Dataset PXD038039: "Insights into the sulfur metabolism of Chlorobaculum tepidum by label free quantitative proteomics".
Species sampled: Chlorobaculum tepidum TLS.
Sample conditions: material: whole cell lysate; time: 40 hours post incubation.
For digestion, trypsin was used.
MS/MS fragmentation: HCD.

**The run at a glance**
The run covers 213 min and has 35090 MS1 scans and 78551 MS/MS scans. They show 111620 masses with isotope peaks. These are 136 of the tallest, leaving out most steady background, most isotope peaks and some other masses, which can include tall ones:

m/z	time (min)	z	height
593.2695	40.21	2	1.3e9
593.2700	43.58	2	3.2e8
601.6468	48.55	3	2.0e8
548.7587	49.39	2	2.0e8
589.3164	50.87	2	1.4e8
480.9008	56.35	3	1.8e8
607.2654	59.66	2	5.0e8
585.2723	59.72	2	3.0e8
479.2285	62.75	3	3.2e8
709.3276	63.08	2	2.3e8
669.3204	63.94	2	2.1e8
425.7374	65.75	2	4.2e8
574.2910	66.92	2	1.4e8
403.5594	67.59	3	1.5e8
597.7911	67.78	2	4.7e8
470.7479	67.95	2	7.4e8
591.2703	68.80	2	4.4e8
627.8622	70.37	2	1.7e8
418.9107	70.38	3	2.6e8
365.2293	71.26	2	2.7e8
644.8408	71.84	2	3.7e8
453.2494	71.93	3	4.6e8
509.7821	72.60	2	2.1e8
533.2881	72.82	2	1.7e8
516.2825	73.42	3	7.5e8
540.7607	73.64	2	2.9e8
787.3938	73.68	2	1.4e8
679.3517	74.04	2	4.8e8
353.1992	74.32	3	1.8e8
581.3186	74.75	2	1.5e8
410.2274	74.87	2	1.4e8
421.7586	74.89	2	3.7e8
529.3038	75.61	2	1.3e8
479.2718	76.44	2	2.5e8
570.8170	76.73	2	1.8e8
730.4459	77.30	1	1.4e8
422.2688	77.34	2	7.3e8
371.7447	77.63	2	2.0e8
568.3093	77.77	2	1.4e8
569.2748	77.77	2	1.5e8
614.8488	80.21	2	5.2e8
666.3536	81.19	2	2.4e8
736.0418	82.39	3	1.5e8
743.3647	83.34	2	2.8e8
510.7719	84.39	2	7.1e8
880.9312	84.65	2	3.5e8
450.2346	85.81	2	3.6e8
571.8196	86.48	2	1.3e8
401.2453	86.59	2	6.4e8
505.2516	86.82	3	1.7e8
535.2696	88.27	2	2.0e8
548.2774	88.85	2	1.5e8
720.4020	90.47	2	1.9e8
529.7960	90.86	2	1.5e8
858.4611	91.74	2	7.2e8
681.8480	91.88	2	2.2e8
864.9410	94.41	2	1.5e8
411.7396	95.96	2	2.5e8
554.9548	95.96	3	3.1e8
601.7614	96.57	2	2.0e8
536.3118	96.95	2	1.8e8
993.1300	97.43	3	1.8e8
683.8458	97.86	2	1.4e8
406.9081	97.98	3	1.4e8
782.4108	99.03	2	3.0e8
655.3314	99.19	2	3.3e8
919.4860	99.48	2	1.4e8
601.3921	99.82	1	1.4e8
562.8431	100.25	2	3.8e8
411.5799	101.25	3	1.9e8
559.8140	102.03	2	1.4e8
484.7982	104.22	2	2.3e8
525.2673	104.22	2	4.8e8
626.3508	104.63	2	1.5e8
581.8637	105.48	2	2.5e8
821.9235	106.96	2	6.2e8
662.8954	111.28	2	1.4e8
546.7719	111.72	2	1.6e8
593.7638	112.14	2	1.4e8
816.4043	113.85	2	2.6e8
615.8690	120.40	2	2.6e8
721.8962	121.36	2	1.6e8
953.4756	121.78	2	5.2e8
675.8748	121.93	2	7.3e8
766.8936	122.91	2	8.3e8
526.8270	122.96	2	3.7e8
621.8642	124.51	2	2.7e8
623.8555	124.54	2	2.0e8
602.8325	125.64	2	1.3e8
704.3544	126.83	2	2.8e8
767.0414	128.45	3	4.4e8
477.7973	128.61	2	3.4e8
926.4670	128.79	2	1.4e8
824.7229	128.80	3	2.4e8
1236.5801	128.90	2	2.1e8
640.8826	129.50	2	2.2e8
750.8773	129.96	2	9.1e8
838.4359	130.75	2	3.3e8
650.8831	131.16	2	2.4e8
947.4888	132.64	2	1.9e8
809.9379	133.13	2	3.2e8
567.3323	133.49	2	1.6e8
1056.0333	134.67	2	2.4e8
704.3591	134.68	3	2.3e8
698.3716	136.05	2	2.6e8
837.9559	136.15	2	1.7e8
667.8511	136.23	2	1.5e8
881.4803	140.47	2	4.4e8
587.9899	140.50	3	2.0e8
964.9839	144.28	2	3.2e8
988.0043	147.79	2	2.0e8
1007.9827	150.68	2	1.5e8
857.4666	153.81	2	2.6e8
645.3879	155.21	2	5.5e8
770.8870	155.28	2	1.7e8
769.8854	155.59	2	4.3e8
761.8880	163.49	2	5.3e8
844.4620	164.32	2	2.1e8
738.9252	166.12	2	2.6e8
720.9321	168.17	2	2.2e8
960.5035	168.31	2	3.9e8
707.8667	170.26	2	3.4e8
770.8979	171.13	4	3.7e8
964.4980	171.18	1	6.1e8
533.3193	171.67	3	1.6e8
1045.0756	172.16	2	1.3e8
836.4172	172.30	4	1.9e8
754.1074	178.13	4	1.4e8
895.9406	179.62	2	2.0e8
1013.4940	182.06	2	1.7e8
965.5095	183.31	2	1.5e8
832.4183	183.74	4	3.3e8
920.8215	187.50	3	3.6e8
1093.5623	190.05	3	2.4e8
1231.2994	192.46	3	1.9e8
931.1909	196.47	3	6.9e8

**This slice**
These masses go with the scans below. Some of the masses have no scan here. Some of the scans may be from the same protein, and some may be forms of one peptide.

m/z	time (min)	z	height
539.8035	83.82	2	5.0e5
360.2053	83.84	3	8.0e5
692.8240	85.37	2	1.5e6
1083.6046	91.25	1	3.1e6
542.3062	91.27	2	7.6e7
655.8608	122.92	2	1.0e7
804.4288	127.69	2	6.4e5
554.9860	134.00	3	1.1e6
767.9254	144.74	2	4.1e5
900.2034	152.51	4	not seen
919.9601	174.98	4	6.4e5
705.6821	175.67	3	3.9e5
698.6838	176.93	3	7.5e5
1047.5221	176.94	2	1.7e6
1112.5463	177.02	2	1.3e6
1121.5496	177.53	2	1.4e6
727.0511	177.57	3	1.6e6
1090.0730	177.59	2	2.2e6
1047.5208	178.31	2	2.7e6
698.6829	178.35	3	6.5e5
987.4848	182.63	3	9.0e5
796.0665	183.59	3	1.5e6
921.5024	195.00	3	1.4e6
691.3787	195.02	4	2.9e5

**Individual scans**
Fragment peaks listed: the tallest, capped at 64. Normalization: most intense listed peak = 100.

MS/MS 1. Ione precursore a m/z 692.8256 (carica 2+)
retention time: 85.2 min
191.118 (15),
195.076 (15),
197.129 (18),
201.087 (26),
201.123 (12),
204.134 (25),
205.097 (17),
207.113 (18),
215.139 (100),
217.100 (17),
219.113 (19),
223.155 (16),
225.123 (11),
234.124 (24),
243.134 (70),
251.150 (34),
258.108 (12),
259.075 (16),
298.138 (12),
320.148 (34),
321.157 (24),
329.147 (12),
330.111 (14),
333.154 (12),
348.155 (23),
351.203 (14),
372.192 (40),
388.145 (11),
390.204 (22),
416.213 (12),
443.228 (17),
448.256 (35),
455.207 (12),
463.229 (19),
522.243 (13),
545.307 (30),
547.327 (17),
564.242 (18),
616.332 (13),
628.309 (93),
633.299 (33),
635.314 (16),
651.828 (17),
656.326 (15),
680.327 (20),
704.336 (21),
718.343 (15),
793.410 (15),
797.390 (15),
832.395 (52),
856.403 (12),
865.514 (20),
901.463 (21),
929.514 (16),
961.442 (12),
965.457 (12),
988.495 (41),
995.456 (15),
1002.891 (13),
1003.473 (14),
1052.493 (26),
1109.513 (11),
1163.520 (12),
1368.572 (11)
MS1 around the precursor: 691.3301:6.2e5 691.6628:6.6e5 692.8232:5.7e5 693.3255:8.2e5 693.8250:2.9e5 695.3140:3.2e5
Top candidate: GFQSGDLSM(ox)IGEK
Assignment confidence: probable
Protein: Uncharacterized protein (CT0213, Q8KFV7)
Peak annotations:
191.118 (15) ?,
195.076 (15) ?,
197.129 (18) ?,
201.087 (26) ?,
201.123 (12) ?,
204.134 (25) ?,
205.097 (17) b2,
207.113 (18) ?,
215.139 (100) ?,
217.100 (17) ?,
219.113 (19) ?,
223.155 (16) ?,
225.123 (11) ?,
234.124 (24) ?,
243.134 (70) ?,
251.150 (34) ?,
258.108 (12) ?,
259.075 (16) ?,
298.138 (12) ?,
320.148 (34) ?,
321.157 (24) ?,
329.147 (12) ?,
330.111 (14) ?,
333.154 (12) b3,
348.155 (23) ?,
351.203 (14) ?,
372.192 (40) ?,
388.145 (11) ?,
390.204 (22) ?,
416.213 (12) ?,
443.228 (17) ?,
448.256 (35) ?,
455.207 (12) ?,
463.229 (19) ?,
522.243 (13) ?,
545.307 (30) ?,
547.327 (17) ?,
564.242 (18) ?,
616.332 (13) y6-CH4SO,
628.309 (93) ?,
633.299 (33) ?,
635.314 (16) ?,
651.828 (17) ?,
656.326 (15) ?,
680.327 (20) y6,
704.336 (21) ?,
718.343 (15) ?,
793.410 (15) y7,
797.390 (15) ?,
832.395 (52) ?,
856.403 (12) ?,
865.514 (20) ?,
901.463 (21) y9-CH4SO,
929.514 (16) ?,
961.442 (12) ?,
965.457 (12) y9,
988.495 (41) y10-CH4SO,
995.456 (15) ?,
1002.891 (13) ?,
1003.473 (14) ?,
1052.493 (26) ?,
1109.513 (11) ?,
1163.520 (12) y11-NH3,
1368.572 (11) ?

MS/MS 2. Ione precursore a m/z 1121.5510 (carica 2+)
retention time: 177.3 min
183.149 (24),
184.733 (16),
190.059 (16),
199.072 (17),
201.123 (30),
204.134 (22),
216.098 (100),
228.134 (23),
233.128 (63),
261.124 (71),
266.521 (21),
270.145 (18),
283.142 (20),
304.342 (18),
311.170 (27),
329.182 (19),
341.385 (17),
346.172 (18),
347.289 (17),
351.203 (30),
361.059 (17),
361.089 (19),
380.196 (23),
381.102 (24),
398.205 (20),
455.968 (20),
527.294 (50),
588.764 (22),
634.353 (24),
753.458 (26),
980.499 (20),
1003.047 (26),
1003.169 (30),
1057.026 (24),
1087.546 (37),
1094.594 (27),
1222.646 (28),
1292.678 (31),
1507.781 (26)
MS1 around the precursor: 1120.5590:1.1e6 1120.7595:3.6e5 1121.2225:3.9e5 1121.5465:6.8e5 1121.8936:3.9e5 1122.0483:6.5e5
Top candidate: M(ox)SNGTNIDVAGAINTLAETFGK at M+2
Assignment confidence: possible
Protein: Chlorosome envelope protein B (csmB, Q46383), if the peptide is right
Peak annotations:
183.149 (24) ?,
184.733 (16) ?,
190.059 (16) ?,
199.072 (17) ?,
201.123 (30) ?,
204.134 (22) y2,
216.098 (100) ?,
228.134 (23) ?,
233.128 (63) ?,
261.124 (71) ?,
266.521 (21) ?,
270.145 (18) ?,
283.142 (20) ?,
304.342 (18) ?,
311.170 (27) ?,
329.182 (19) ?,
341.385 (17) ?,
346.172 (18) ?,
347.289 (17) ?,
351.203 (30) y3,
361.059 (17) ?,
361.089 (19) ?,
380.196 (23) ?,
381.102 (24) ?,
398.205 (20) ?,
455.968 (20) ?,
527.294 (50) ?,
588.764 (22) ?,
634.353 (24) ?,
753.458 (26) ?,
980.499 (20) y9,
1003.047 (26) ?,
1003.169 (30) ?,
1057.026 (24) ?,
1087.546 (37) ?,
1094.594 (27) ?,
1222.646 (28) ?,
1292.678 (31) y13,
1507.781 (26) ?

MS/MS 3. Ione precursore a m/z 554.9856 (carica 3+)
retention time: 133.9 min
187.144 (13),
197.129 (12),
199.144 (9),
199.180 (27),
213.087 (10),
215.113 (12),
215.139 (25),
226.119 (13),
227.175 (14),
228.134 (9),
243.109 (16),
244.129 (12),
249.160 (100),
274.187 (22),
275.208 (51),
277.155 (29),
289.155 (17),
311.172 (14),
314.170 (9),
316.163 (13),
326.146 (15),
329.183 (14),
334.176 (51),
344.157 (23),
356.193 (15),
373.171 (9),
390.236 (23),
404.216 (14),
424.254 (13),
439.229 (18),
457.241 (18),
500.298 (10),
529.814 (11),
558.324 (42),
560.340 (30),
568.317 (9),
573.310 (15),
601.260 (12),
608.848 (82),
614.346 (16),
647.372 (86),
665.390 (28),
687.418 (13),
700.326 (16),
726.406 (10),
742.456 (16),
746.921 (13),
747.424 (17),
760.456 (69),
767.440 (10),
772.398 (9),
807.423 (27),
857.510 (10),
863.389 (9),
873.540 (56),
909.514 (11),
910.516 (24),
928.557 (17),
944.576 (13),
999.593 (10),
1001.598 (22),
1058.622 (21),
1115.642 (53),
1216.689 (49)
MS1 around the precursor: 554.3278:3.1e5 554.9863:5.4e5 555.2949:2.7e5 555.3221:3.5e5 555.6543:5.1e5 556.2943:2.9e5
Top candidate: GIYLTGGGALLSGIDKK
Assignment confidence: confident
Protein: Cell shape-determining protein MreB (mreB-2, Q8KCF2)
Peak annotations:
187.144 (13) internal LT-CO,
197.129 (12) internal LT-H2O,
199.144 (9) ?,
199.180 (27) internal LL-CO,
213.087 (10) ?,
215.113 (12) ?,
215.139 (25) internal LT,
226.119 (13) ?,
227.175 (14) internal LL,
228.134 (9) ?,
243.109 (16) internal GGGA,
244.129 (12) internal DK,
249.160 (100) internal IY-CO,
274.187 (22) ?,
275.208 (51) y2,
277.155 (29) internal IY,
289.155 (17) ?,
311.172 (14) ?,
314.170 (9) ?,
316.163 (13) b3-H2O,
326.146 (15) ?,
329.183 (14) internal LTGG,
334.176 (51) b3,
344.157 (23) ?,
356.193 (15) ?,
373.171 (9) internal SGID,
390.236 (23) y3,
404.216 (14) ?,
424.254 (13) ?,
439.229 (18) ?,
457.241 (18) ?,
500.298 (10) ?,
529.814 (11) y11²⁺,
558.324 (42) y12²⁺,
560.340 (30) y5,
568.317 (9) ?,
573.310 (15) ?,
601.260 (12) ?,
608.848 (82) y13²⁺,
614.346 (16) ?,
647.372 (86) y6,
665.390 (28) y14²⁺,
687.418 (13) ?,
700.326 (16) ?,
726.406 (10) ?,
742.456 (16) ?,
746.921 (13) y15²⁺,
747.424 (17) y15²⁺ iso1,
760.456 (69) y7,
767.440 (10) ?,
772.398 (9) b9-H2O,
807.423 (27) ?,
857.510 (10) ?,
863.389 (9) ?,
873.540 (56) y8,
909.514 (11) ?,
910.516 (24) ?,
928.557 (17) ?,
944.576 (13) y9,
999.593 (10) ?,
1001.598 (22) y10,
1058.622 (21) y11,
1115.642 (53) y12,
1216.689 (49) y13

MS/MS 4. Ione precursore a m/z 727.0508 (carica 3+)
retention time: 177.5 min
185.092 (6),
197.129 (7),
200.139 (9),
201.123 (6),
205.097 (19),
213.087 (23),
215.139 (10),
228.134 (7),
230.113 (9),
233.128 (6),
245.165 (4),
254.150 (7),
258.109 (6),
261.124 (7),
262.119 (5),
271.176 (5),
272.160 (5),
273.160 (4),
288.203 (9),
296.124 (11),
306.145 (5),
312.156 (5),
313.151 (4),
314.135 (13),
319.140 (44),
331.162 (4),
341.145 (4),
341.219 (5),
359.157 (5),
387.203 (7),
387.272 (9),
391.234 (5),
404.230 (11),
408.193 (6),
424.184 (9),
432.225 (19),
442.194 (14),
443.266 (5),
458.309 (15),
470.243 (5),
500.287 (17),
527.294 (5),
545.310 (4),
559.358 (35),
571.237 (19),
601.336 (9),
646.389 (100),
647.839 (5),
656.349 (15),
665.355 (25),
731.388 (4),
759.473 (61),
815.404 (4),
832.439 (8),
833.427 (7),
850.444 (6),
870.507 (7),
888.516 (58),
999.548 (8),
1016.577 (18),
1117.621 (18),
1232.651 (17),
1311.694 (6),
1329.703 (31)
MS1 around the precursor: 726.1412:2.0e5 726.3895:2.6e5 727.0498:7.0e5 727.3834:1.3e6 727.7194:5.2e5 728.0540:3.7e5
Top candidate: GFNLLTGFPDTQEISTAVLR
Assignment confidence: confident
Protein: Cell shape-determining protein MreB (mreB-2, Q8KCF2)
Peak annotations:
185.092 (6) internal PD-CO,
197.129 (7) internal LT-H2O,
200.139 (9) internal NL-CO,
201.123 (6) internal IS,
205.097 (19) b2,
213.087 (23) internal PD,
215.139 (10) internal LT,
228.134 (7) internal NL,
230.113 (9) internal TQ,
233.128 (6) ?,
245.165 (4) ?,
254.150 (7) internal LTG-H2O,
258.109 (6) internal QE,
261.124 (7) ?,
262.119 (5) internal FN,
271.176 (5) y2-NH3,
272.160 (5) internal LTG,
273.160 (4) ?,
288.203 (9) y2,
296.124 (11) internal PDT-H2O,
306.145 (5) internal TGF,
312.156 (5) ?,
313.151 (4) ?,
314.135 (13) internal PDT,
319.140 (44) b3,
331.162 (4) ?,
341.145 (4) internal TQE-H2O,
341.219 (5) internal NLL,
359.157 (5) internal TQE,
387.203 (7) ?,
387.272 (9) y3,
391.234 (5) ?,
404.230 (11) a4,
408.193 (6) ?,
424.184 (9) ?,
432.225 (19) b4,
442.194 (14) internal PDTQ,
443.266 (5) ?,
458.309 (15) y4,
470.243 (5) ?,
500.287 (17) ?,
527.294 (5) b5-H2O,
545.310 (4) b5,
559.358 (35) y5,
571.237 (19) internal PDTQE,
601.336 (9) ?,
646.389 (100) y6,
647.839 (5) ?,
656.349 (15) y12-H2O²⁺,
665.355 (25) y12²⁺,
731.388 (4) ?,
759.473 (61) y7,
815.404 (4) ?,
832.439 (8) b8-H2O,
833.427 (7) b8-NH3,
850.444 (6) b8,
870.507 (7) y8-H2O,
888.516 (58) y8,
999.548 (8) y9-NH3,
1016.577 (18) y9,
1117.621 (18) y10,
1232.651 (17) y11,
1311.694 (6) y12-H2O,
1329.703 (31) y12

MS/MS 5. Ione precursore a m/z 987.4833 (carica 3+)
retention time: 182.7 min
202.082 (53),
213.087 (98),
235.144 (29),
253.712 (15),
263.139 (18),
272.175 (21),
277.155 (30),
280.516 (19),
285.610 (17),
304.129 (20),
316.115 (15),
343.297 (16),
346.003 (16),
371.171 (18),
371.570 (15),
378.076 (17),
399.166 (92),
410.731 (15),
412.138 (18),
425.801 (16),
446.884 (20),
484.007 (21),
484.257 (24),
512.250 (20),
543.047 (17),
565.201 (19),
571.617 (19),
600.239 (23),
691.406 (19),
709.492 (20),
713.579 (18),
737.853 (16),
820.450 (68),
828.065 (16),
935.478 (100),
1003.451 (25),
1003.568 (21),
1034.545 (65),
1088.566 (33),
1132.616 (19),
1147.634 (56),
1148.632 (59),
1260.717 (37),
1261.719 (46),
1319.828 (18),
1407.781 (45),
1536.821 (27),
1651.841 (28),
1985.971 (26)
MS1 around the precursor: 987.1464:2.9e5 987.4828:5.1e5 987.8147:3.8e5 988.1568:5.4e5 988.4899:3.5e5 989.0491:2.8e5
Top candidate: SNPDWIYVFDADEFLLVDESTSLRK at M+1
Assignment confidence: probable
Protein: Uncharacterized protein (CT0213, Q8KFV7)
Peak annotations:
202.082 (53) b2,
213.087 (98) ?,
235.144 (29) ?,
253.712 (15) ?,
263.139 (18) ?,
272.175 (21) ?,
277.155 (30) ?,
280.516 (19) ?,
285.610 (17) ?,
304.129 (20) ?,
316.115 (15) internal ADE,
343.297 (16) ?,
346.003 (16) ?,
371.171 (18) ?,
371.570 (15) ?,
378.076 (17) ?,
399.166 (92) internal PDW,
410.731 (15) y7²⁺,
412.138 (18) ?,
425.801 (16) ?,
446.884 (20) ?,
484.007 (21) ?,
484.257 (24) ?,
512.250 (20) internal PDWI,
543.047 (17) ?,
565.201 (19) ?,
571.617 (19) ?,
600.239 (23) b5,
691.406 (19) y6,
709.492 (20) ?,
713.579 (18) ?,
737.853 (16) ?,
820.450 (68) y7,
828.065 (16) ?,
935.478 (100) y8,
1003.451 (25) ?,
1003.568 (21) ?,
1034.545 (65) y9,
1088.566 (33) ?,
1132.616 (19) ?,
1147.634 (56) y10,
1148.632 (59) y10 iso1,
1260.717 (37) y11,
1261.719 (46) y11 iso1,
1319.828 (18) ?,
1407.781 (45) y12,
1536.821 (27) y13,
1651.841 (28) y14,
1985.971 (26) ?

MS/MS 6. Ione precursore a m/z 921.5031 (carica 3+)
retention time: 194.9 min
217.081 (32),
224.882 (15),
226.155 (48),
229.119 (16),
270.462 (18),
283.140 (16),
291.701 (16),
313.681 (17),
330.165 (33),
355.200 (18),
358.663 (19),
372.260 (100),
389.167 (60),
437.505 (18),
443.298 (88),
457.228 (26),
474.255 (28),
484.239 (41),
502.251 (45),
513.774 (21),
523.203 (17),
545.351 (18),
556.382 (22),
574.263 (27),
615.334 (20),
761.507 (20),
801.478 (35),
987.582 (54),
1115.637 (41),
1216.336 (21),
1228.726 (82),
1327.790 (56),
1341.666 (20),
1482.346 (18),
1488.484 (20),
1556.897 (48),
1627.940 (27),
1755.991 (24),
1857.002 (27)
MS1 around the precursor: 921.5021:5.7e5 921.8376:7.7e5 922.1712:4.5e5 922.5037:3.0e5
Top candidate: TATDLIGSFTGAATQVLQSVSSAIAPKK
Assignment confidence: confident
Protein: Chlorosome envelope protein B (csmB, Q46383)
Peak annotations:
217.081 (32) internal TD,
224.882 (15) ?,
226.155 (48) internal PK,
229.119 (16) internal DL,
270.462 (18) ?,
283.140 (16) ?,
291.701 (16) ?,
313.681 (17) ?,
330.165 (33) internal TDL,
355.200 (18) ?,
358.663 (19) ?,
372.260 (100) y3,
389.167 (60) b4,
437.505 (18) ?,
443.298 (88) y4,
457.228 (26) ?,
474.255 (28) a5,
484.239 (41) b5-H2O,
502.251 (45) b5,
513.774 (21) ?,
523.203 (17) ?,
545.351 (18) ?,
556.382 (22) y5,
574.263 (27) ?,
615.334 (20) b6,
761.507 (20) ?,
801.478 (35) y8,
987.582 (54) y10,
1115.637 (41) y11,
1216.336 (21) ?,
1228.726 (82) y12,
1327.790 (56) y13,
1341.666 (20) ?,
1482.346 (18) ?,
1488.484 (20) ?,
1556.897 (48) y15,
1627.940 (27) y16,
1755.991 (24) y18,
1857.002 (27) ?

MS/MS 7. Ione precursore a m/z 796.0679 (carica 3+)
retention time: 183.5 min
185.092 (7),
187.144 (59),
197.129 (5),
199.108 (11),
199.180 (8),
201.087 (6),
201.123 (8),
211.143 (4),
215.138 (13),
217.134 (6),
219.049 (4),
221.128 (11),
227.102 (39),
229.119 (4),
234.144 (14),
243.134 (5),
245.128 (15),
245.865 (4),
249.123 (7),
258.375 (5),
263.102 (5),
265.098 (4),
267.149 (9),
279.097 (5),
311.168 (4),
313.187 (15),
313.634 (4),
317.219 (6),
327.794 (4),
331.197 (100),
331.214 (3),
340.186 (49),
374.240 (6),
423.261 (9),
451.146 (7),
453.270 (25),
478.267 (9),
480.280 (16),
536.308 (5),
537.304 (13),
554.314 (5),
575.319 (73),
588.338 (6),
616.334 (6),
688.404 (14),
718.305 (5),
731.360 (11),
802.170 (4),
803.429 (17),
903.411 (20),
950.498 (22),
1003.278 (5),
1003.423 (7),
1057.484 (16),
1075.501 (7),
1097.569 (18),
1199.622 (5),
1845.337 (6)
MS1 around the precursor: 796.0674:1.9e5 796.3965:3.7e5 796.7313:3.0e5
Top candidate: TIPELIYDGDATFFDIPFPSK
Assignment confidence: confident
Protein: Uncharacterized protein (CT0213, Q8KFV7)
Peak annotations:
185.092 (7) internal PS,
187.144 (59) a2,
197.129 (5) b2-H2O,
199.108 (11) internal PE-CO,
199.180 (8) ?,
201.087 (6) ?,
201.123 (8) internal DI-CO,
211.143 (4) internal IP,
215.138 (13) b2,
217.134 (6) internal PF-CO,
219.049 (4) ?,
221.128 (11) internal TF-CO,
227.102 (39) internal PE,
229.119 (4) internal DI,
234.144 (14) y2,
243.134 (5) internal EL,
245.128 (15) internal PF,
245.865 (4) ?,
249.123 (7) internal TF,
258.375 (5) ?,
263.102 (5) internal FD,
265.098 (4) ?,
267.149 (9) ?,
279.097 (5) internal YD,
311.168 (4) ?,
313.187 (15) y3-H2O,
313.634 (4) ?,
317.219 (6) ?,
327.794 (4) ?,
331.197 (100) y3,
331.214 (3) ?,
340.186 (49) internal IPE,
374.240 (6) ?,
423.261 (9) ?,
451.146 (7) internal YDGD,
453.270 (25) internal IPEL,
478.267 (9) y4,
480.280 (16) ?,
536.308 (5) b5-H2O,
537.304 (13) ?,
554.314 (5) b5,
575.319 (73) y5,
588.338 (6) ?,
616.334 (6) internal PELIY,
688.404 (14) y6,
718.305 (5) ?,
731.360 (11) internal PELIYD,
802.170 (4) ?,
803.429 (17) y7,
903.411 (20) ?,
950.498 (22) y8,
1003.278 (5) ?,
1003.423 (7) ?,
1057.484 (16) ?,
1075.501 (7) ?,
1097.569 (18) y9,
1199.622 (5) ?,
1845.337 (6) ?

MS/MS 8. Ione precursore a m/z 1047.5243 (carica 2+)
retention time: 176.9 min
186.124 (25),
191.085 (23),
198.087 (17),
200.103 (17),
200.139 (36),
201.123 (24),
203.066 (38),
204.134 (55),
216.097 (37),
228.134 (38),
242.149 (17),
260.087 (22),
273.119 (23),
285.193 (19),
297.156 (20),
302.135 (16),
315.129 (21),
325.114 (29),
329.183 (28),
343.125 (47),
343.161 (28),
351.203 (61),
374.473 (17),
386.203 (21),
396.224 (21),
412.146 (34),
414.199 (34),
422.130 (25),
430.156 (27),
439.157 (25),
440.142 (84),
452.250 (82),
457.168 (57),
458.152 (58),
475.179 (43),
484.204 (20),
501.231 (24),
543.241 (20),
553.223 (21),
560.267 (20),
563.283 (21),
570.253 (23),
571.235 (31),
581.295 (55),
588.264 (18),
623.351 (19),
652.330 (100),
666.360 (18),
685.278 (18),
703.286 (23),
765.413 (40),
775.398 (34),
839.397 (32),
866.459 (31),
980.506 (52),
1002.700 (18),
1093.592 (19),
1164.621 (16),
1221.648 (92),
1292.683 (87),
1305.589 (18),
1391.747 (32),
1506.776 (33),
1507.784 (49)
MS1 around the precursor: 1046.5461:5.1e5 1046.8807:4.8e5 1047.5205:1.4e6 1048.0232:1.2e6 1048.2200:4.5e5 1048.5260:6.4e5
Top candidate: SN(deam)GTNIDVAGAINTLAETFGK
Assignment confidence: probable
Protein: Chlorosome envelope protein B (csmB, Q46383)
Peak annotations:
186.124 (25) y2-H2O,
191.085 (23) ?,
198.087 (17) internal TN-H2O,
200.103 (17) internal AGA,
200.139 (36) internal NI-CO,
201.123 (24) ?,
203.066 (38) b2,
204.134 (55) y2,
216.097 (37) internal TN,
228.134 (38) internal NI,
242.149 (17) internal GAI,
260.087 (22) b3,
273.119 (23) internal GTN,
285.193 (19) ?,
297.156 (20) ?,
302.135 (16) internal AET,
315.129 (21) ?,
325.114 (29) ?,
329.183 (28) internal TNI,
343.125 (47) b4-H2O,
343.161 (28) internal NID,
351.203 (61) y3,
374.473 (17) ?,
386.203 (21) internal GTNI,
396.224 (21) ?,
412.146 (34) ?,
414.199 (34) ?,
422.130 (25) ?,
430.156 (27) ?,
439.157 (25) ?,
440.142 (84) ?,
452.250 (82) y4,
457.168 (57) b5-H2O,
458.152 (58) b5-NH3,
475.179 (43) b5,
484.204 (20) ?,
501.231 (24) ?,
543.241 (20) ?,
553.223 (21) ?,
560.267 (20) a6,
563.283 (21) y5-H2O,
570.253 (23) b6-H2O,
571.235 (31) b6-NH3,
581.295 (55) y5,
588.264 (18) b6,
623.351 (19) ?,
652.330 (100) y6,
666.360 (18) ?,
685.278 (18) b7-H2O,
703.286 (23) b7,
765.413 (40) y7,
775.398 (34) ?,
839.397 (32) ?,
866.459 (31) y8,
980.506 (52) y9,
1002.700 (18) ?,
1093.592 (19) y10,
1164.621 (16) y11,
1221.648 (92) y12,
1292.683 (87) y13,
1305.589 (18) ?,
1391.747 (32) y14,
1506.776 (33) y15,
1507.784 (49) y15 iso1

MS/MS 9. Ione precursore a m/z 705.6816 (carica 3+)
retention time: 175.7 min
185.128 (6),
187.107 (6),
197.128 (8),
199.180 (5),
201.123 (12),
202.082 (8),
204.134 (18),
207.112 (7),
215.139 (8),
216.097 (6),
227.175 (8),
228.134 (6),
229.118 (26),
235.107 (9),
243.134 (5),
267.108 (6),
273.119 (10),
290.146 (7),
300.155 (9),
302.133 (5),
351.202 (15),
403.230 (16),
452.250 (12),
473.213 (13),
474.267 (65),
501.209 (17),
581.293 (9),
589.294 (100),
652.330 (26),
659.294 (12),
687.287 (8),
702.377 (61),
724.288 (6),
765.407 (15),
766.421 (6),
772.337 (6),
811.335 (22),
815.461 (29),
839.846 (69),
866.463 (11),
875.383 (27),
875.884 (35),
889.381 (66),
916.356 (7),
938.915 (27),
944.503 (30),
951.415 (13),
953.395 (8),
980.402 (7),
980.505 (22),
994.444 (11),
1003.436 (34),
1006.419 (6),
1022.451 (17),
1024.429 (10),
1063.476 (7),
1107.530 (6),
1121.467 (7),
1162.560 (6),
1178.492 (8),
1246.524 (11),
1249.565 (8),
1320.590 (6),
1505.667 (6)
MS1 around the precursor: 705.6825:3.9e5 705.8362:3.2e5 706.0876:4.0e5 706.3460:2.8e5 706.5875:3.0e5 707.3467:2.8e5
Compared with scan 8, the neutral mass is about 20.99 Da heavier. Shared peaks include that scan's y2, y3, y4, y5, y6, y7, y8 and y9. Shifted by that mass: scan 8's b7 to 724.288.
Top candidate: SNGTNIDVAGAINTLAETFGK + a sodium ion in place of a proton (+21.982 Da) (site open)
Assignment confidence: probable
Protein: Chlorosome envelope protein B (csmB, Q46383)
Peak annotations:
185.128 (6) ?,
187.107 (6) y2-NH3,
197.128 (8) ?,
199.180 (5) ?,
201.123 (12) ?,
202.082 (8) b2,
204.134 (18) y2,
207.112 (7) ?,
215.139 (8) ?,
216.097 (6) ?,
227.175 (8) ?,
228.134 (6) ?,
229.118 (26) ?,
235.107 (9) ?,
243.134 (5) ?,
267.108 (6) ?,
273.119 (10) ?,
290.146 (7) ?,
300.155 (9) ?,
302.133 (5) ?,
351.202 (15) y3,
403.230 (16) ?,
452.250 (12) y4,
473.213 (13) ?,
474.267 (65) ?,
501.209 (17) ?,
581.293 (9) y5,
589.294 (100) ?,
652.330 (26) y6,
659.294 (12) ?,
687.287 (8) ?,
702.377 (61) ?,
724.288 (6) b7,
765.407 (15) y7,
766.421 (6) ?,
772.337 (6) ?,
811.335 (22) ?,
815.461 (29) ?,
839.846 (69) ?,
866.463 (11) y8,
875.383 (27) ?,
875.884 (35) ?,
889.381 (66) ?,
916.356 (7) ?,
938.915 (27) ?,
944.503 (30) ?,
951.415 (13) b10,
953.395 (8) ?,
980.402 (7) ?,
980.505 (22) y9,
994.444 (11) ?,
1003.436 (34) ?,
1006.419 (6) ?,
1022.451 (17) b11,
1024.429 (10) ?,
1063.476 (7) ?,
1107.530 (6) ?,
1121.467 (7) ?,
1162.560 (6) ?,
1178.492 (8) ?,
1246.524 (11) ?,
1249.565 (8) ?,
1320.590 (6) ?,
1505.667 (6) ?

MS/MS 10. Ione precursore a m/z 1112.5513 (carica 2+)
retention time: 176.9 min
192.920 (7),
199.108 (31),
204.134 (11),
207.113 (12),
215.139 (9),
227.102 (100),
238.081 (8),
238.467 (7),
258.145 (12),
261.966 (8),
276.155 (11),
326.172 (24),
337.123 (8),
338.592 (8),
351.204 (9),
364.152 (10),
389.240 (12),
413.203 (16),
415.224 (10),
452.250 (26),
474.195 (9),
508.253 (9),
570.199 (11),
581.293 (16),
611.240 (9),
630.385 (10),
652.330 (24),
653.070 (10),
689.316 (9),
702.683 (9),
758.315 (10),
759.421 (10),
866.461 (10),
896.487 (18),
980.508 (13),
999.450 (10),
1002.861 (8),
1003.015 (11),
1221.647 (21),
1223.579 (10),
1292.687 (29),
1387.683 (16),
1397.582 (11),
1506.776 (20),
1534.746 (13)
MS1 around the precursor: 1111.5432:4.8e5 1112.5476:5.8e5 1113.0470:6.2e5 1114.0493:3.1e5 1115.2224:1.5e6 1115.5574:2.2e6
Against scan 9, this peptide measures about 109.07 Da heavier. Shared peaks include scan 9's y2, y3, y4, y5, y6, y8 and y9.
Top candidate: MSNGTNIDVAGAINTLAETFGK
Assignment confidence: probable
Protein: Chlorosome envelope protein B (csmB, Q46383)
Peak annotations:
192.920 (7) ?,
199.108 (31) ?,
204.134 (11) y2,
207.113 (12) ?,
215.139 (9) ?,
227.102 (100) ?,
238.081 (8) ?,
238.467 (7) ?,
258.145 (12) ?,
261.966 (8) ?,
276.155 (11) ?,
326.172 (24) ?,
337.123 (8) ?,
338.592 (8) ?,
351.204 (9) y3,
364.152 (10) ?,
389.240 (12) ?,
413.203 (16) ?,
415.224 (10) ?,
452.250 (26) y4,
474.195 (9) ?,
508.253 (9) ?,
570.199 (11) ?,
581.293 (16) y5,
611.240 (9) ?,
630.385 (10) ?,
652.330 (24) y6,
653.070 (10) ?,
689.316 (9) ?,
702.683 (9) ?,
758.315 (10) ?,
759.421 (10) ?,
866.461 (10) y8,
896.487 (18) ?,
980.508 (13) y9,
999.450 (10) ?,
1002.861 (8) ?,
1003.015 (11) ?,
1221.647 (21) y12,
1223.579 (10) ?,
1292.687 (29) y13,
1387.683 (16) ?,
1397.582 (11) ?,
1506.776 (20) y15,
1534.746 (13) ?

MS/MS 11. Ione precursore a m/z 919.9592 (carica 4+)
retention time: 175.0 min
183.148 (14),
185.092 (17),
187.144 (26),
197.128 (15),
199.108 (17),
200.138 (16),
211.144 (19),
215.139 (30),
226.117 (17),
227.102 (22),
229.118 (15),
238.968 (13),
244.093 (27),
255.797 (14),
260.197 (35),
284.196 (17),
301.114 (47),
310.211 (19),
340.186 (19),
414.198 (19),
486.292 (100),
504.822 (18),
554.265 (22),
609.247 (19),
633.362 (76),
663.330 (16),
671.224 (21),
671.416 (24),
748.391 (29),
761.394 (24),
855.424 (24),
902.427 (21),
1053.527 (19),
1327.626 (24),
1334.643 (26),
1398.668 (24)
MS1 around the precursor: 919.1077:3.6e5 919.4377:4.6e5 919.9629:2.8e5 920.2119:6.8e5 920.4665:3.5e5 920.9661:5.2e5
Top candidate: DQGIVVNEPTIVAVESESGQLLAFGHEALNM(ox)HQK
Assignment confidence: possible
Protein: Cell shape-determining protein MreB (mreB-2, Q8KCF2), if the peptide is right
Peak annotations:
183.148 (14) ?,
185.092 (17) ?,
187.144 (26) ?,
197.128 (15) ?,
199.108 (17) ?,
200.138 (16) ?,
211.144 (19) ?,
215.139 (30) ?,
226.117 (17) ?,
227.102 (22) ?,
229.118 (15) ?,
238.968 (13) ?,
244.093 (27) b2,
255.797 (14) ?,
260.197 (35) ?,
284.196 (17) internal IVA,
301.114 (47) b3,
310.211 (19) ?,
340.186 (19) ?,
414.198 (19) b4,
486.292 (100) ?,
504.822 (18) ?,
554.265 (22) ?,
609.247 (19) ?,
633.362 (76) ?,
663.330 (16) ?,
671.224 (21) ?,
671.416 (24) ?,
748.391 (29) ?,
761.394 (24) ?,
855.424 (24) b8,
902.427 (21) ?,
1053.527 (19) b10,
1327.626 (24) y11,
1334.643 (26) ?,
1398.668 (24) y12

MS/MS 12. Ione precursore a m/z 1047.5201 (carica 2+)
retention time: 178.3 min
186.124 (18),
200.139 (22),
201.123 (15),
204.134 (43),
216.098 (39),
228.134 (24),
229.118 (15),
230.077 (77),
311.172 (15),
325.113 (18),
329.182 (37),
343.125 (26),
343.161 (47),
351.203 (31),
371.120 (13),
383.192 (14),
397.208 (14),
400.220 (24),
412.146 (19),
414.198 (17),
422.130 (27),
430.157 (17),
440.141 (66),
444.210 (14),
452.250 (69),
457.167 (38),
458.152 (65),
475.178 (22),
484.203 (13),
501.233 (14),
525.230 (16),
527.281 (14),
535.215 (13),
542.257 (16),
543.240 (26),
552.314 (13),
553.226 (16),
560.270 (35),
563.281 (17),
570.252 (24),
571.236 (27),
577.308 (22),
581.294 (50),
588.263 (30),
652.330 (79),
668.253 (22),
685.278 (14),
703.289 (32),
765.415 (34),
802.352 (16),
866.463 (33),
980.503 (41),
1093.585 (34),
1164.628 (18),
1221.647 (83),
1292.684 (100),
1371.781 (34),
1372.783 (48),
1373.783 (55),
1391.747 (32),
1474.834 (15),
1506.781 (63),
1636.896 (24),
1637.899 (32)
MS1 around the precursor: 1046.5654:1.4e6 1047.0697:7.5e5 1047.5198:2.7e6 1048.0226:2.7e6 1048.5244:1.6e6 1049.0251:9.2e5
The same precursor as scan 8. The peaks in common include that scan's y8, y9, y10, y11, y12, y13, y14 and y15.
Top candidate: SN(deam)GTNIDVAGAINTLAETFGK
Assignment confidence: probable
Protein: Chlorosome envelope protein B (csmB, Q46383)
Peak annotations:
186.124 (18) y2-H2O,
200.139 (22) internal NI-CO,
201.123 (15) internal ID-CO,
204.134 (43) y2,
216.098 (39) internal TN,
228.134 (24) internal NI,
229.118 (15) internal ID,
230.077 (77) ?,
311.172 (15) internal TNI-H2O,
325.113 (18) ?,
329.182 (37) internal TNI,
343.125 (26) b4-H2O,
343.161 (47) internal NID,
351.203 (31) y3,
371.120 (13) ?,
383.192 (14) ?,
397.208 (14) ?,
400.220 (24) internal AINT,
412.146 (19) ?,
414.198 (17) ?,
422.130 (27) ?,
430.157 (17) ?,
440.141 (66) ?,
444.210 (14) internal TNID,
452.250 (69) y4,
457.167 (38) b5-H2O,
458.152 (65) b5-NH3,
475.178 (22) b5,
484.203 (13) ?,
501.233 (14) ?,
525.230 (16) ?,
527.281 (14) ?,
535.215 (13) ?,
542.257 (16) ?,
543.240 (26) ?,
552.314 (13) ?,
553.226 (16) ?,
560.270 (35) a6,
563.281 (17) y5-H2O,
570.252 (24) b6-H2O,
571.236 (27) b6-NH3,
577.308 (22) ?,
581.294 (50) y5,
588.263 (30) b6,
652.330 (79) y6,
668.253 (22) ?,
685.278 (14) b7-H2O,
703.289 (32) b7,
765.415 (34) y7,
802.352 (16) b8,
866.463 (33) y8,
980.503 (41) y9,
1093.585 (34) y10,
1164.628 (18) y11,
1221.647 (83) y12,
1292.684 (100) y13,
1371.781 (34) ?,
1372.783 (48) ?,
1373.783 (55) ?,
1391.747 (32) y14,
1474.834 (15) ?,
1506.781 (63) y15,
1636.896 (24) ?,
1637.899 (32) ?

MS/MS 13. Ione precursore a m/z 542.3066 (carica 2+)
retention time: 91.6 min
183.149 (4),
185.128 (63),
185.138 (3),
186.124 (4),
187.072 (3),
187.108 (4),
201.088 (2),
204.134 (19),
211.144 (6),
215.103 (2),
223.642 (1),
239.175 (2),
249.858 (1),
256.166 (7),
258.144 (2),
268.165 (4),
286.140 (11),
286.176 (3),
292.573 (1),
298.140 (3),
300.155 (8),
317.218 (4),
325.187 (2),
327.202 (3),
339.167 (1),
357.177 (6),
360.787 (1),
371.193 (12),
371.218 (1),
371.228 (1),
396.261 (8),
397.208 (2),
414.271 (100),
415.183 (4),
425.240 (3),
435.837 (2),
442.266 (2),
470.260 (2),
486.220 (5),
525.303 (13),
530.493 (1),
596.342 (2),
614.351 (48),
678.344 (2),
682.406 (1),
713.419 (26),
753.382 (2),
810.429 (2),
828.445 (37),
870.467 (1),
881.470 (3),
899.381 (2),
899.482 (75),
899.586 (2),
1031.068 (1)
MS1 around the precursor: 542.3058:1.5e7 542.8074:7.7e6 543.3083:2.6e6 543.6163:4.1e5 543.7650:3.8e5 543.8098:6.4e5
Top candidate: ALADVAEPLGK
Assignment confidence: confident
Protein: Chlorosome envelope protein B (csmB, Q46383)
Peak annotations:
183.149 (4) internal PL-CO,
185.128 (63) b2,
185.138 (3) ?,
186.124 (4) y2-H2O,
187.072 (3) internal AD,
187.108 (4) y2-NH3,
201.088 (2) internal AE,
204.134 (19) y2,
211.144 (6) internal PL,
215.103 (2) internal DV,
223.642 (1) ?,
239.175 (2) ?,
249.858 (1) ?,
256.166 (7) b3,
258.144 (2) ?,
268.165 (4) internal PLG,
286.140 (11) internal ADV,
286.176 (3) ?,
292.573 (1) ?,
298.140 (3) internal AEP,
300.155 (8) internal LAD,
317.218 (4) y3,
325.187 (2) ?,
327.202 (3) ?,
339.167 (1) ?,
357.177 (6) internal ADVA,
360.787 (1) ?,
371.193 (12) b4,
371.218 (1) ?,
371.228 (1) ?,
396.261 (8) y4-H2O,
397.208 (2) internal VAEP,
414.271 (100) y4,
415.183 (4) internal DVAE,
425.240 (3) ?,
435.837 (2) ?,
442.266 (2) a5,
470.260 (2) b5,
486.220 (5) ?,
525.303 (13) y5-H2O,
530.493 (1) ?,
596.342 (2) y6-H2O,
614.351 (48) y6,
678.344 (2) ?,
682.406 (1) ?,
713.419 (26) y7,
753.382 (2) ?,
810.429 (2) y8-H2O,
828.445 (37) y8,
870.467 (1) ?,
881.470 (3) y9-H2O,
899.381 (2) ?,
899.482 (75) y9,
899.586 (2) ?,
1031.068 (1) ?

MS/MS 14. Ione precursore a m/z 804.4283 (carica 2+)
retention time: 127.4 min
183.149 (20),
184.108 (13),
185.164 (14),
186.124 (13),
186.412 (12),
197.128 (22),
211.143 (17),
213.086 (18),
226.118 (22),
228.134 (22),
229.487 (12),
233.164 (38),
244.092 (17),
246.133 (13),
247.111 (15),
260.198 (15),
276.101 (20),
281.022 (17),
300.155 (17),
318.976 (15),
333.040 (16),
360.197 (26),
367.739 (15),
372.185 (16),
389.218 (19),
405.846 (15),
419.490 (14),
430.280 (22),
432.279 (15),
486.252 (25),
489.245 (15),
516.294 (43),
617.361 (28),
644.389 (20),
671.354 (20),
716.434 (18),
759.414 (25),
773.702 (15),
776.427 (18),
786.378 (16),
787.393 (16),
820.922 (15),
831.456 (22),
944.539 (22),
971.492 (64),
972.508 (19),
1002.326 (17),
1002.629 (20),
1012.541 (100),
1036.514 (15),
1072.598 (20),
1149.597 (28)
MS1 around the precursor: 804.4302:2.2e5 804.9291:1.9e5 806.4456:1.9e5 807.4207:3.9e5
Top candidate: LFQM(ox)QIDVANTALK
Assignment confidence: confident
Protein: Chlorosome envelope protein B (csmB, Q46383)
Peak annotations:
183.149 (20) ?,
184.108 (13) ?,
185.164 (14) ?,
186.124 (13) ?,
186.412 (12) ?,
197.128 (22) ?,
211.143 (17) ?,
213.086 (18) ?,
226.118 (22) ?,
228.134 (22) ?,
229.487 (12) ?,
233.164 (38) a2,
244.092 (17) ?,
246.133 (13) ?,
247.111 (15) ?,
260.198 (15) y2,
276.101 (20) ?,
281.022 (17) ?,
300.155 (17) ?,
318.976 (15) ?,
333.040 (16) ?,
360.197 (26) ?,
367.739 (15) ?,
372.185 (16) ?,
389.218 (19) b3,
405.846 (15) ?,
419.490 (14) ?,
430.280 (22) ?,
432.279 (15) y4,
486.252 (25) ?,
489.245 (15) ?,
516.294 (43) ?,
617.361 (28) y6,
644.389 (20) ?,
671.354 (20) ?,
716.434 (18) y7,
759.414 (25) ?,
773.702 (15) ?,
776.427 (18) ?,
786.378 (16) ?,
787.393 (16) ?,
820.922 (15) ?,
831.456 (22) y8,
944.539 (22) y9,
971.492 (64) ?,
972.508 (19) ?,
1002.326 (17) ?,
1002.629 (20) ?,
1012.541 (100) ?,
1036.514 (15) ?,
1072.598 (20) y10,
1149.597 (28) ?

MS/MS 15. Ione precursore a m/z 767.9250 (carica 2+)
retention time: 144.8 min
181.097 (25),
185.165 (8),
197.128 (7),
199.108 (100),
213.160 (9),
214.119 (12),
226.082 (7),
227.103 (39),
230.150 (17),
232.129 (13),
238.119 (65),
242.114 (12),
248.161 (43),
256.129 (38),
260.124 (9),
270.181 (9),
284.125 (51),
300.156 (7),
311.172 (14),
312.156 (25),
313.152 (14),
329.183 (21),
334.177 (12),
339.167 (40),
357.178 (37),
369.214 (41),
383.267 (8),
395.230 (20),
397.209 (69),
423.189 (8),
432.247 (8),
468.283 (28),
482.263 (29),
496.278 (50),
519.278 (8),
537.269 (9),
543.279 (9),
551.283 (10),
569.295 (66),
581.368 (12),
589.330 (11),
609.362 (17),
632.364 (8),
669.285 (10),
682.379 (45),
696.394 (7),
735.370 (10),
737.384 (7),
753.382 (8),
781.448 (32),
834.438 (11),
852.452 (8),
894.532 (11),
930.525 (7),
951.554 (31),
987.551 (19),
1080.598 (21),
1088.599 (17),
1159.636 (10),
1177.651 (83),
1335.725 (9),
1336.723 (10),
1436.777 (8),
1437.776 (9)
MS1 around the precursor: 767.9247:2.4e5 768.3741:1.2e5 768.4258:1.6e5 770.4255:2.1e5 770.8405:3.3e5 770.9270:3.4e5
Relative to scan 3, the neutral mass is about 128.10 Da lighter. Shared peaks include that scan's b3. Shifted by that mass: scan 3's y5 to 432.247 (y4 here), y6 to 519.278 (y5 here), y7 to 632.364 (y6 here), y11 to 930.525 (y10 here), y12 to 987.551 (y11 here).
Top candidate: GIYLTGGGALLSGIDK
Assignment confidence: probable
Protein: Cell shape-determining protein MreB (mreB-2, Q8KCF2)
Peak annotations:
181.097 (25) ?,
185.165 (8) ?,
197.128 (7) ?,
199.108 (100) ?,
213.160 (9) ?,
214.119 (12) ?,
226.082 (7) ?,
227.103 (39) ?,
230.150 (17) ?,
232.129 (13) ?,
238.119 (65) ?,
242.114 (12) ?,
248.161 (43) ?,
256.129 (38) ?,
260.124 (9) ?,
270.181 (9) ?,
284.125 (51) ?,
300.156 (7) ?,
311.172 (14) ?,
312.156 (25) ?,
313.152 (14) ?,
329.183 (21) ?,
334.177 (12) b3,
339.167 (40) ?,
357.178 (37) ?,
369.214 (41) ?,
383.267 (8) ?,
395.230 (20) ?,
397.209 (69) ?,
423.189 (8) ?,
432.247 (8) y4,
468.283 (28) ?,
482.263 (29) ?,
496.278 (50) ?,
519.278 (8) y5,
537.269 (9) ?,
543.279 (9) ?,
551.283 (10) ?,
569.295 (66) ?,
581.368 (12) ?,
589.330 (11) ?,
609.362 (17) ?,
632.364 (8) y6,
669.285 (10) ?,
682.379 (45) ?,
696.394 (7) ?,
735.370 (10) ?,
737.384 (7) ?,
753.382 (8) ?,
781.448 (32) ?,
834.438 (11) ?,
852.452 (8) ?,
894.532 (11) ?,
930.525 (7) y10,
951.554 (31) ?,
987.551 (19) y11,
1080.598 (21) ?,
1088.599 (17) y12,
1159.636 (10) ?,
1177.651 (83) ?,
1335.725 (9) ?,
1336.723 (10) ?,
1436.777 (8) ?,
1437.776 (9) ?

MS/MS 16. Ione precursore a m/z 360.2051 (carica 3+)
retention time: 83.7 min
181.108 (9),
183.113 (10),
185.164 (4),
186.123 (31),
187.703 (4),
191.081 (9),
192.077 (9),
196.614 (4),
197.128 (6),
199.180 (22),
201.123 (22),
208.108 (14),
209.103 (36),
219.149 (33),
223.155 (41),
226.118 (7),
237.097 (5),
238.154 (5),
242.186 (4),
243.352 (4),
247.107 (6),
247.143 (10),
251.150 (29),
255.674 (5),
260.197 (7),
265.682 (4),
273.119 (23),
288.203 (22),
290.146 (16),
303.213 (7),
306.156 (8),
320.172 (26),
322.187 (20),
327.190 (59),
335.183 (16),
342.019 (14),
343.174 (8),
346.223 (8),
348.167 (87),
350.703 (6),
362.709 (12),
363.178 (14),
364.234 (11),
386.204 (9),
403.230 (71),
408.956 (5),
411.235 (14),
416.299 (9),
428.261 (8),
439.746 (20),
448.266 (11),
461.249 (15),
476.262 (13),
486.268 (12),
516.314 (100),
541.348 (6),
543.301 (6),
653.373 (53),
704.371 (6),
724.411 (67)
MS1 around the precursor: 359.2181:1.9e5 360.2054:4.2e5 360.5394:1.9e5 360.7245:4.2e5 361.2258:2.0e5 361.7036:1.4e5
Top candidate: SLGPAHIIDR
Assignment confidence: confident
Protein: Uncharacterized protein (CT0213, Q8KFV7)
Peak annotations:
181.108 (9) internal AH-CO,
183.113 (10) b2-H2O,
185.164 (4) ?,
186.123 (31) ?,
187.703 (4) ?,
191.081 (9) ?,
192.077 (9) ?,
196.614 (4) ?,
197.128 (6) ?,
199.180 (22) ?,
201.123 (22) b2,
208.108 (14) ?,
209.103 (36) internal AH,
219.149 (33) ?,
223.155 (41) internal HI-CO,
226.118 (7) internal GPA,
237.097 (5) ?,
238.154 (5) ?,
242.186 (4) ?,
243.352 (4) ?,
247.107 (6) ?,
247.143 (10) ?,
251.150 (29) internal HI,
255.674 (5) ?,
260.197 (7) ?,
265.682 (4) ?,
273.119 (23) y2-NH3,
288.203 (22) ?,
290.146 (16) y2,
303.213 (7) ?,
306.156 (8) internal PAH,
320.172 (26) ?,
322.187 (20) internal AHI,
327.190 (59) y5²⁺,
335.183 (16) ?,
342.019 (14) ?,
343.174 (8) ?,
346.223 (8) ?,
348.167 (87) ?,
350.703 (6) ?,
362.709 (12) y6²⁺,
363.178 (14) internal GPAH,
364.234 (11) internal HII,
386.204 (9) y3-NH3,
403.230 (71) y3,
408.956 (5) ?,
411.235 (14) y7²⁺,
416.299 (9) ?,
428.261 (8) ?,
439.746 (20) y8²⁺,
448.266 (11) ?,
461.249 (15) ?,
476.262 (13) ?,
486.268 (12) ?,
516.314 (100) y4,
541.348 (6) ?,
543.301 (6) ?,
653.373 (53) y5,
704.371 (6) ?,
724.411 (67) y6

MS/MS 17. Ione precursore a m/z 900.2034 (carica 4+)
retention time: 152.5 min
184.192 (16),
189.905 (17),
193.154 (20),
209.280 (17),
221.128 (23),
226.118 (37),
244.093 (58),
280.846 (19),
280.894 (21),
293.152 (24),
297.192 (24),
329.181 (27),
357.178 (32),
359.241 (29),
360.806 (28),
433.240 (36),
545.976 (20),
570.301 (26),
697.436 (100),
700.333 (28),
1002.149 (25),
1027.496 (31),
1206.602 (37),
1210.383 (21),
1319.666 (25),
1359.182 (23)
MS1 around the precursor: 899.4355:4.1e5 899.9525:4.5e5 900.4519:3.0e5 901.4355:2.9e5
Top candidate: not identified

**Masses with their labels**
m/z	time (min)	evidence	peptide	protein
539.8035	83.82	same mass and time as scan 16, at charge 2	SLGPAHIIDR	Uncharacterized protein (Q8KFV7)
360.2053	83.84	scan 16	SLGPAHIIDR	Uncharacterized protein (Q8KFV7)
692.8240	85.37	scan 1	GFQSGDLSM(ox)IGEK	Uncharacterized protein (Q8KFV7)
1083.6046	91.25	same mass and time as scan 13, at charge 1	ALADVAEPLGK	csmB
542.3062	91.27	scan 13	ALADVAEPLGK	csmB
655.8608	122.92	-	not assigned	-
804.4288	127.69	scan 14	LFQM(ox)QIDVANTALK	csmB
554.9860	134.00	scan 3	GIYLTGGGALLSGIDKK	mreB-2
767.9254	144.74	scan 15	GIYLTGGGALLSGIDK	mreB-2
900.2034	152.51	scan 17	not assigned	-
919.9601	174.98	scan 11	DQGIVVNEPTIVAVESESGQLLAFGHEALNM(ox)HQK (uncertain)	mreB-2, if the peptide is right
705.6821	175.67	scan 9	SNGTNIDVAGAINTLAETFGK + a sodium ion in place of a proton (+21.982 Da) (site open)	csmB
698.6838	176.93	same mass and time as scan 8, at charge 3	SN(deam)GTNIDVAGAINTLAETFGK	csmB
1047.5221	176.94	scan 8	SN(deam)GTNIDVAGAINTLAETFGK	csmB
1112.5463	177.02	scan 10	MSNGTNIDVAGAINTLAETFGK	csmB
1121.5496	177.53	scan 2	M(ox)SNGTNIDVAGAINTLAETFGK at M+2 (uncertain)	csmB, if the peptide is right
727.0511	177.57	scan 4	GFNLLTGFPDTQEISTAVLR	mreB-2
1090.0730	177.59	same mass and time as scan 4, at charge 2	GFNLLTGFPDTQEISTAVLR	mreB-2
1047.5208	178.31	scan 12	SN(deam)GTNIDVAGAINTLAETFGK	csmB
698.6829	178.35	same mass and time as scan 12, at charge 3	SN(deam)GTNIDVAGAINTLAETFGK	csmB
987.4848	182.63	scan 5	SNPDWIYVFDADEFLLVDESTSLRK at M+1	Uncharacterized protein (Q8KFV7)
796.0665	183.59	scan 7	TIPELIYDGDATFFDIPFPSK	Uncharacterized protein (Q8KFV7)
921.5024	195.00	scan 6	TATDLIGSFTGAATQVLQSVSSAIAPKK	csmB
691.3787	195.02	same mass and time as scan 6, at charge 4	TATDLIGSFTGAATQVLQSVSSAIAPKK	csmB

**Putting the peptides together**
- Scans 1, 5, 7 and 16: 4 peptides of Uncharacterized protein (CT0213, Q8KFV7). These scans cover residues 69-93, 156-176, 274-283 and 299-311 of its 375 residues.
- Scans 3, 4 and 15: 3 peptides of Cell shape-determining protein MreB (mreB-2, Q8KCF2). These scans cover residues 235-254 and 289-305 of its 351 residues. Scan 11 may belong here too.
- Scans 6, 8, 9, 10, 12, 13 and 14: 5 peptides of Chlorosome envelope protein B (csmB, Q46383). These scans cover residues 1-75 of its 75 residues. Scan 2 may belong here too.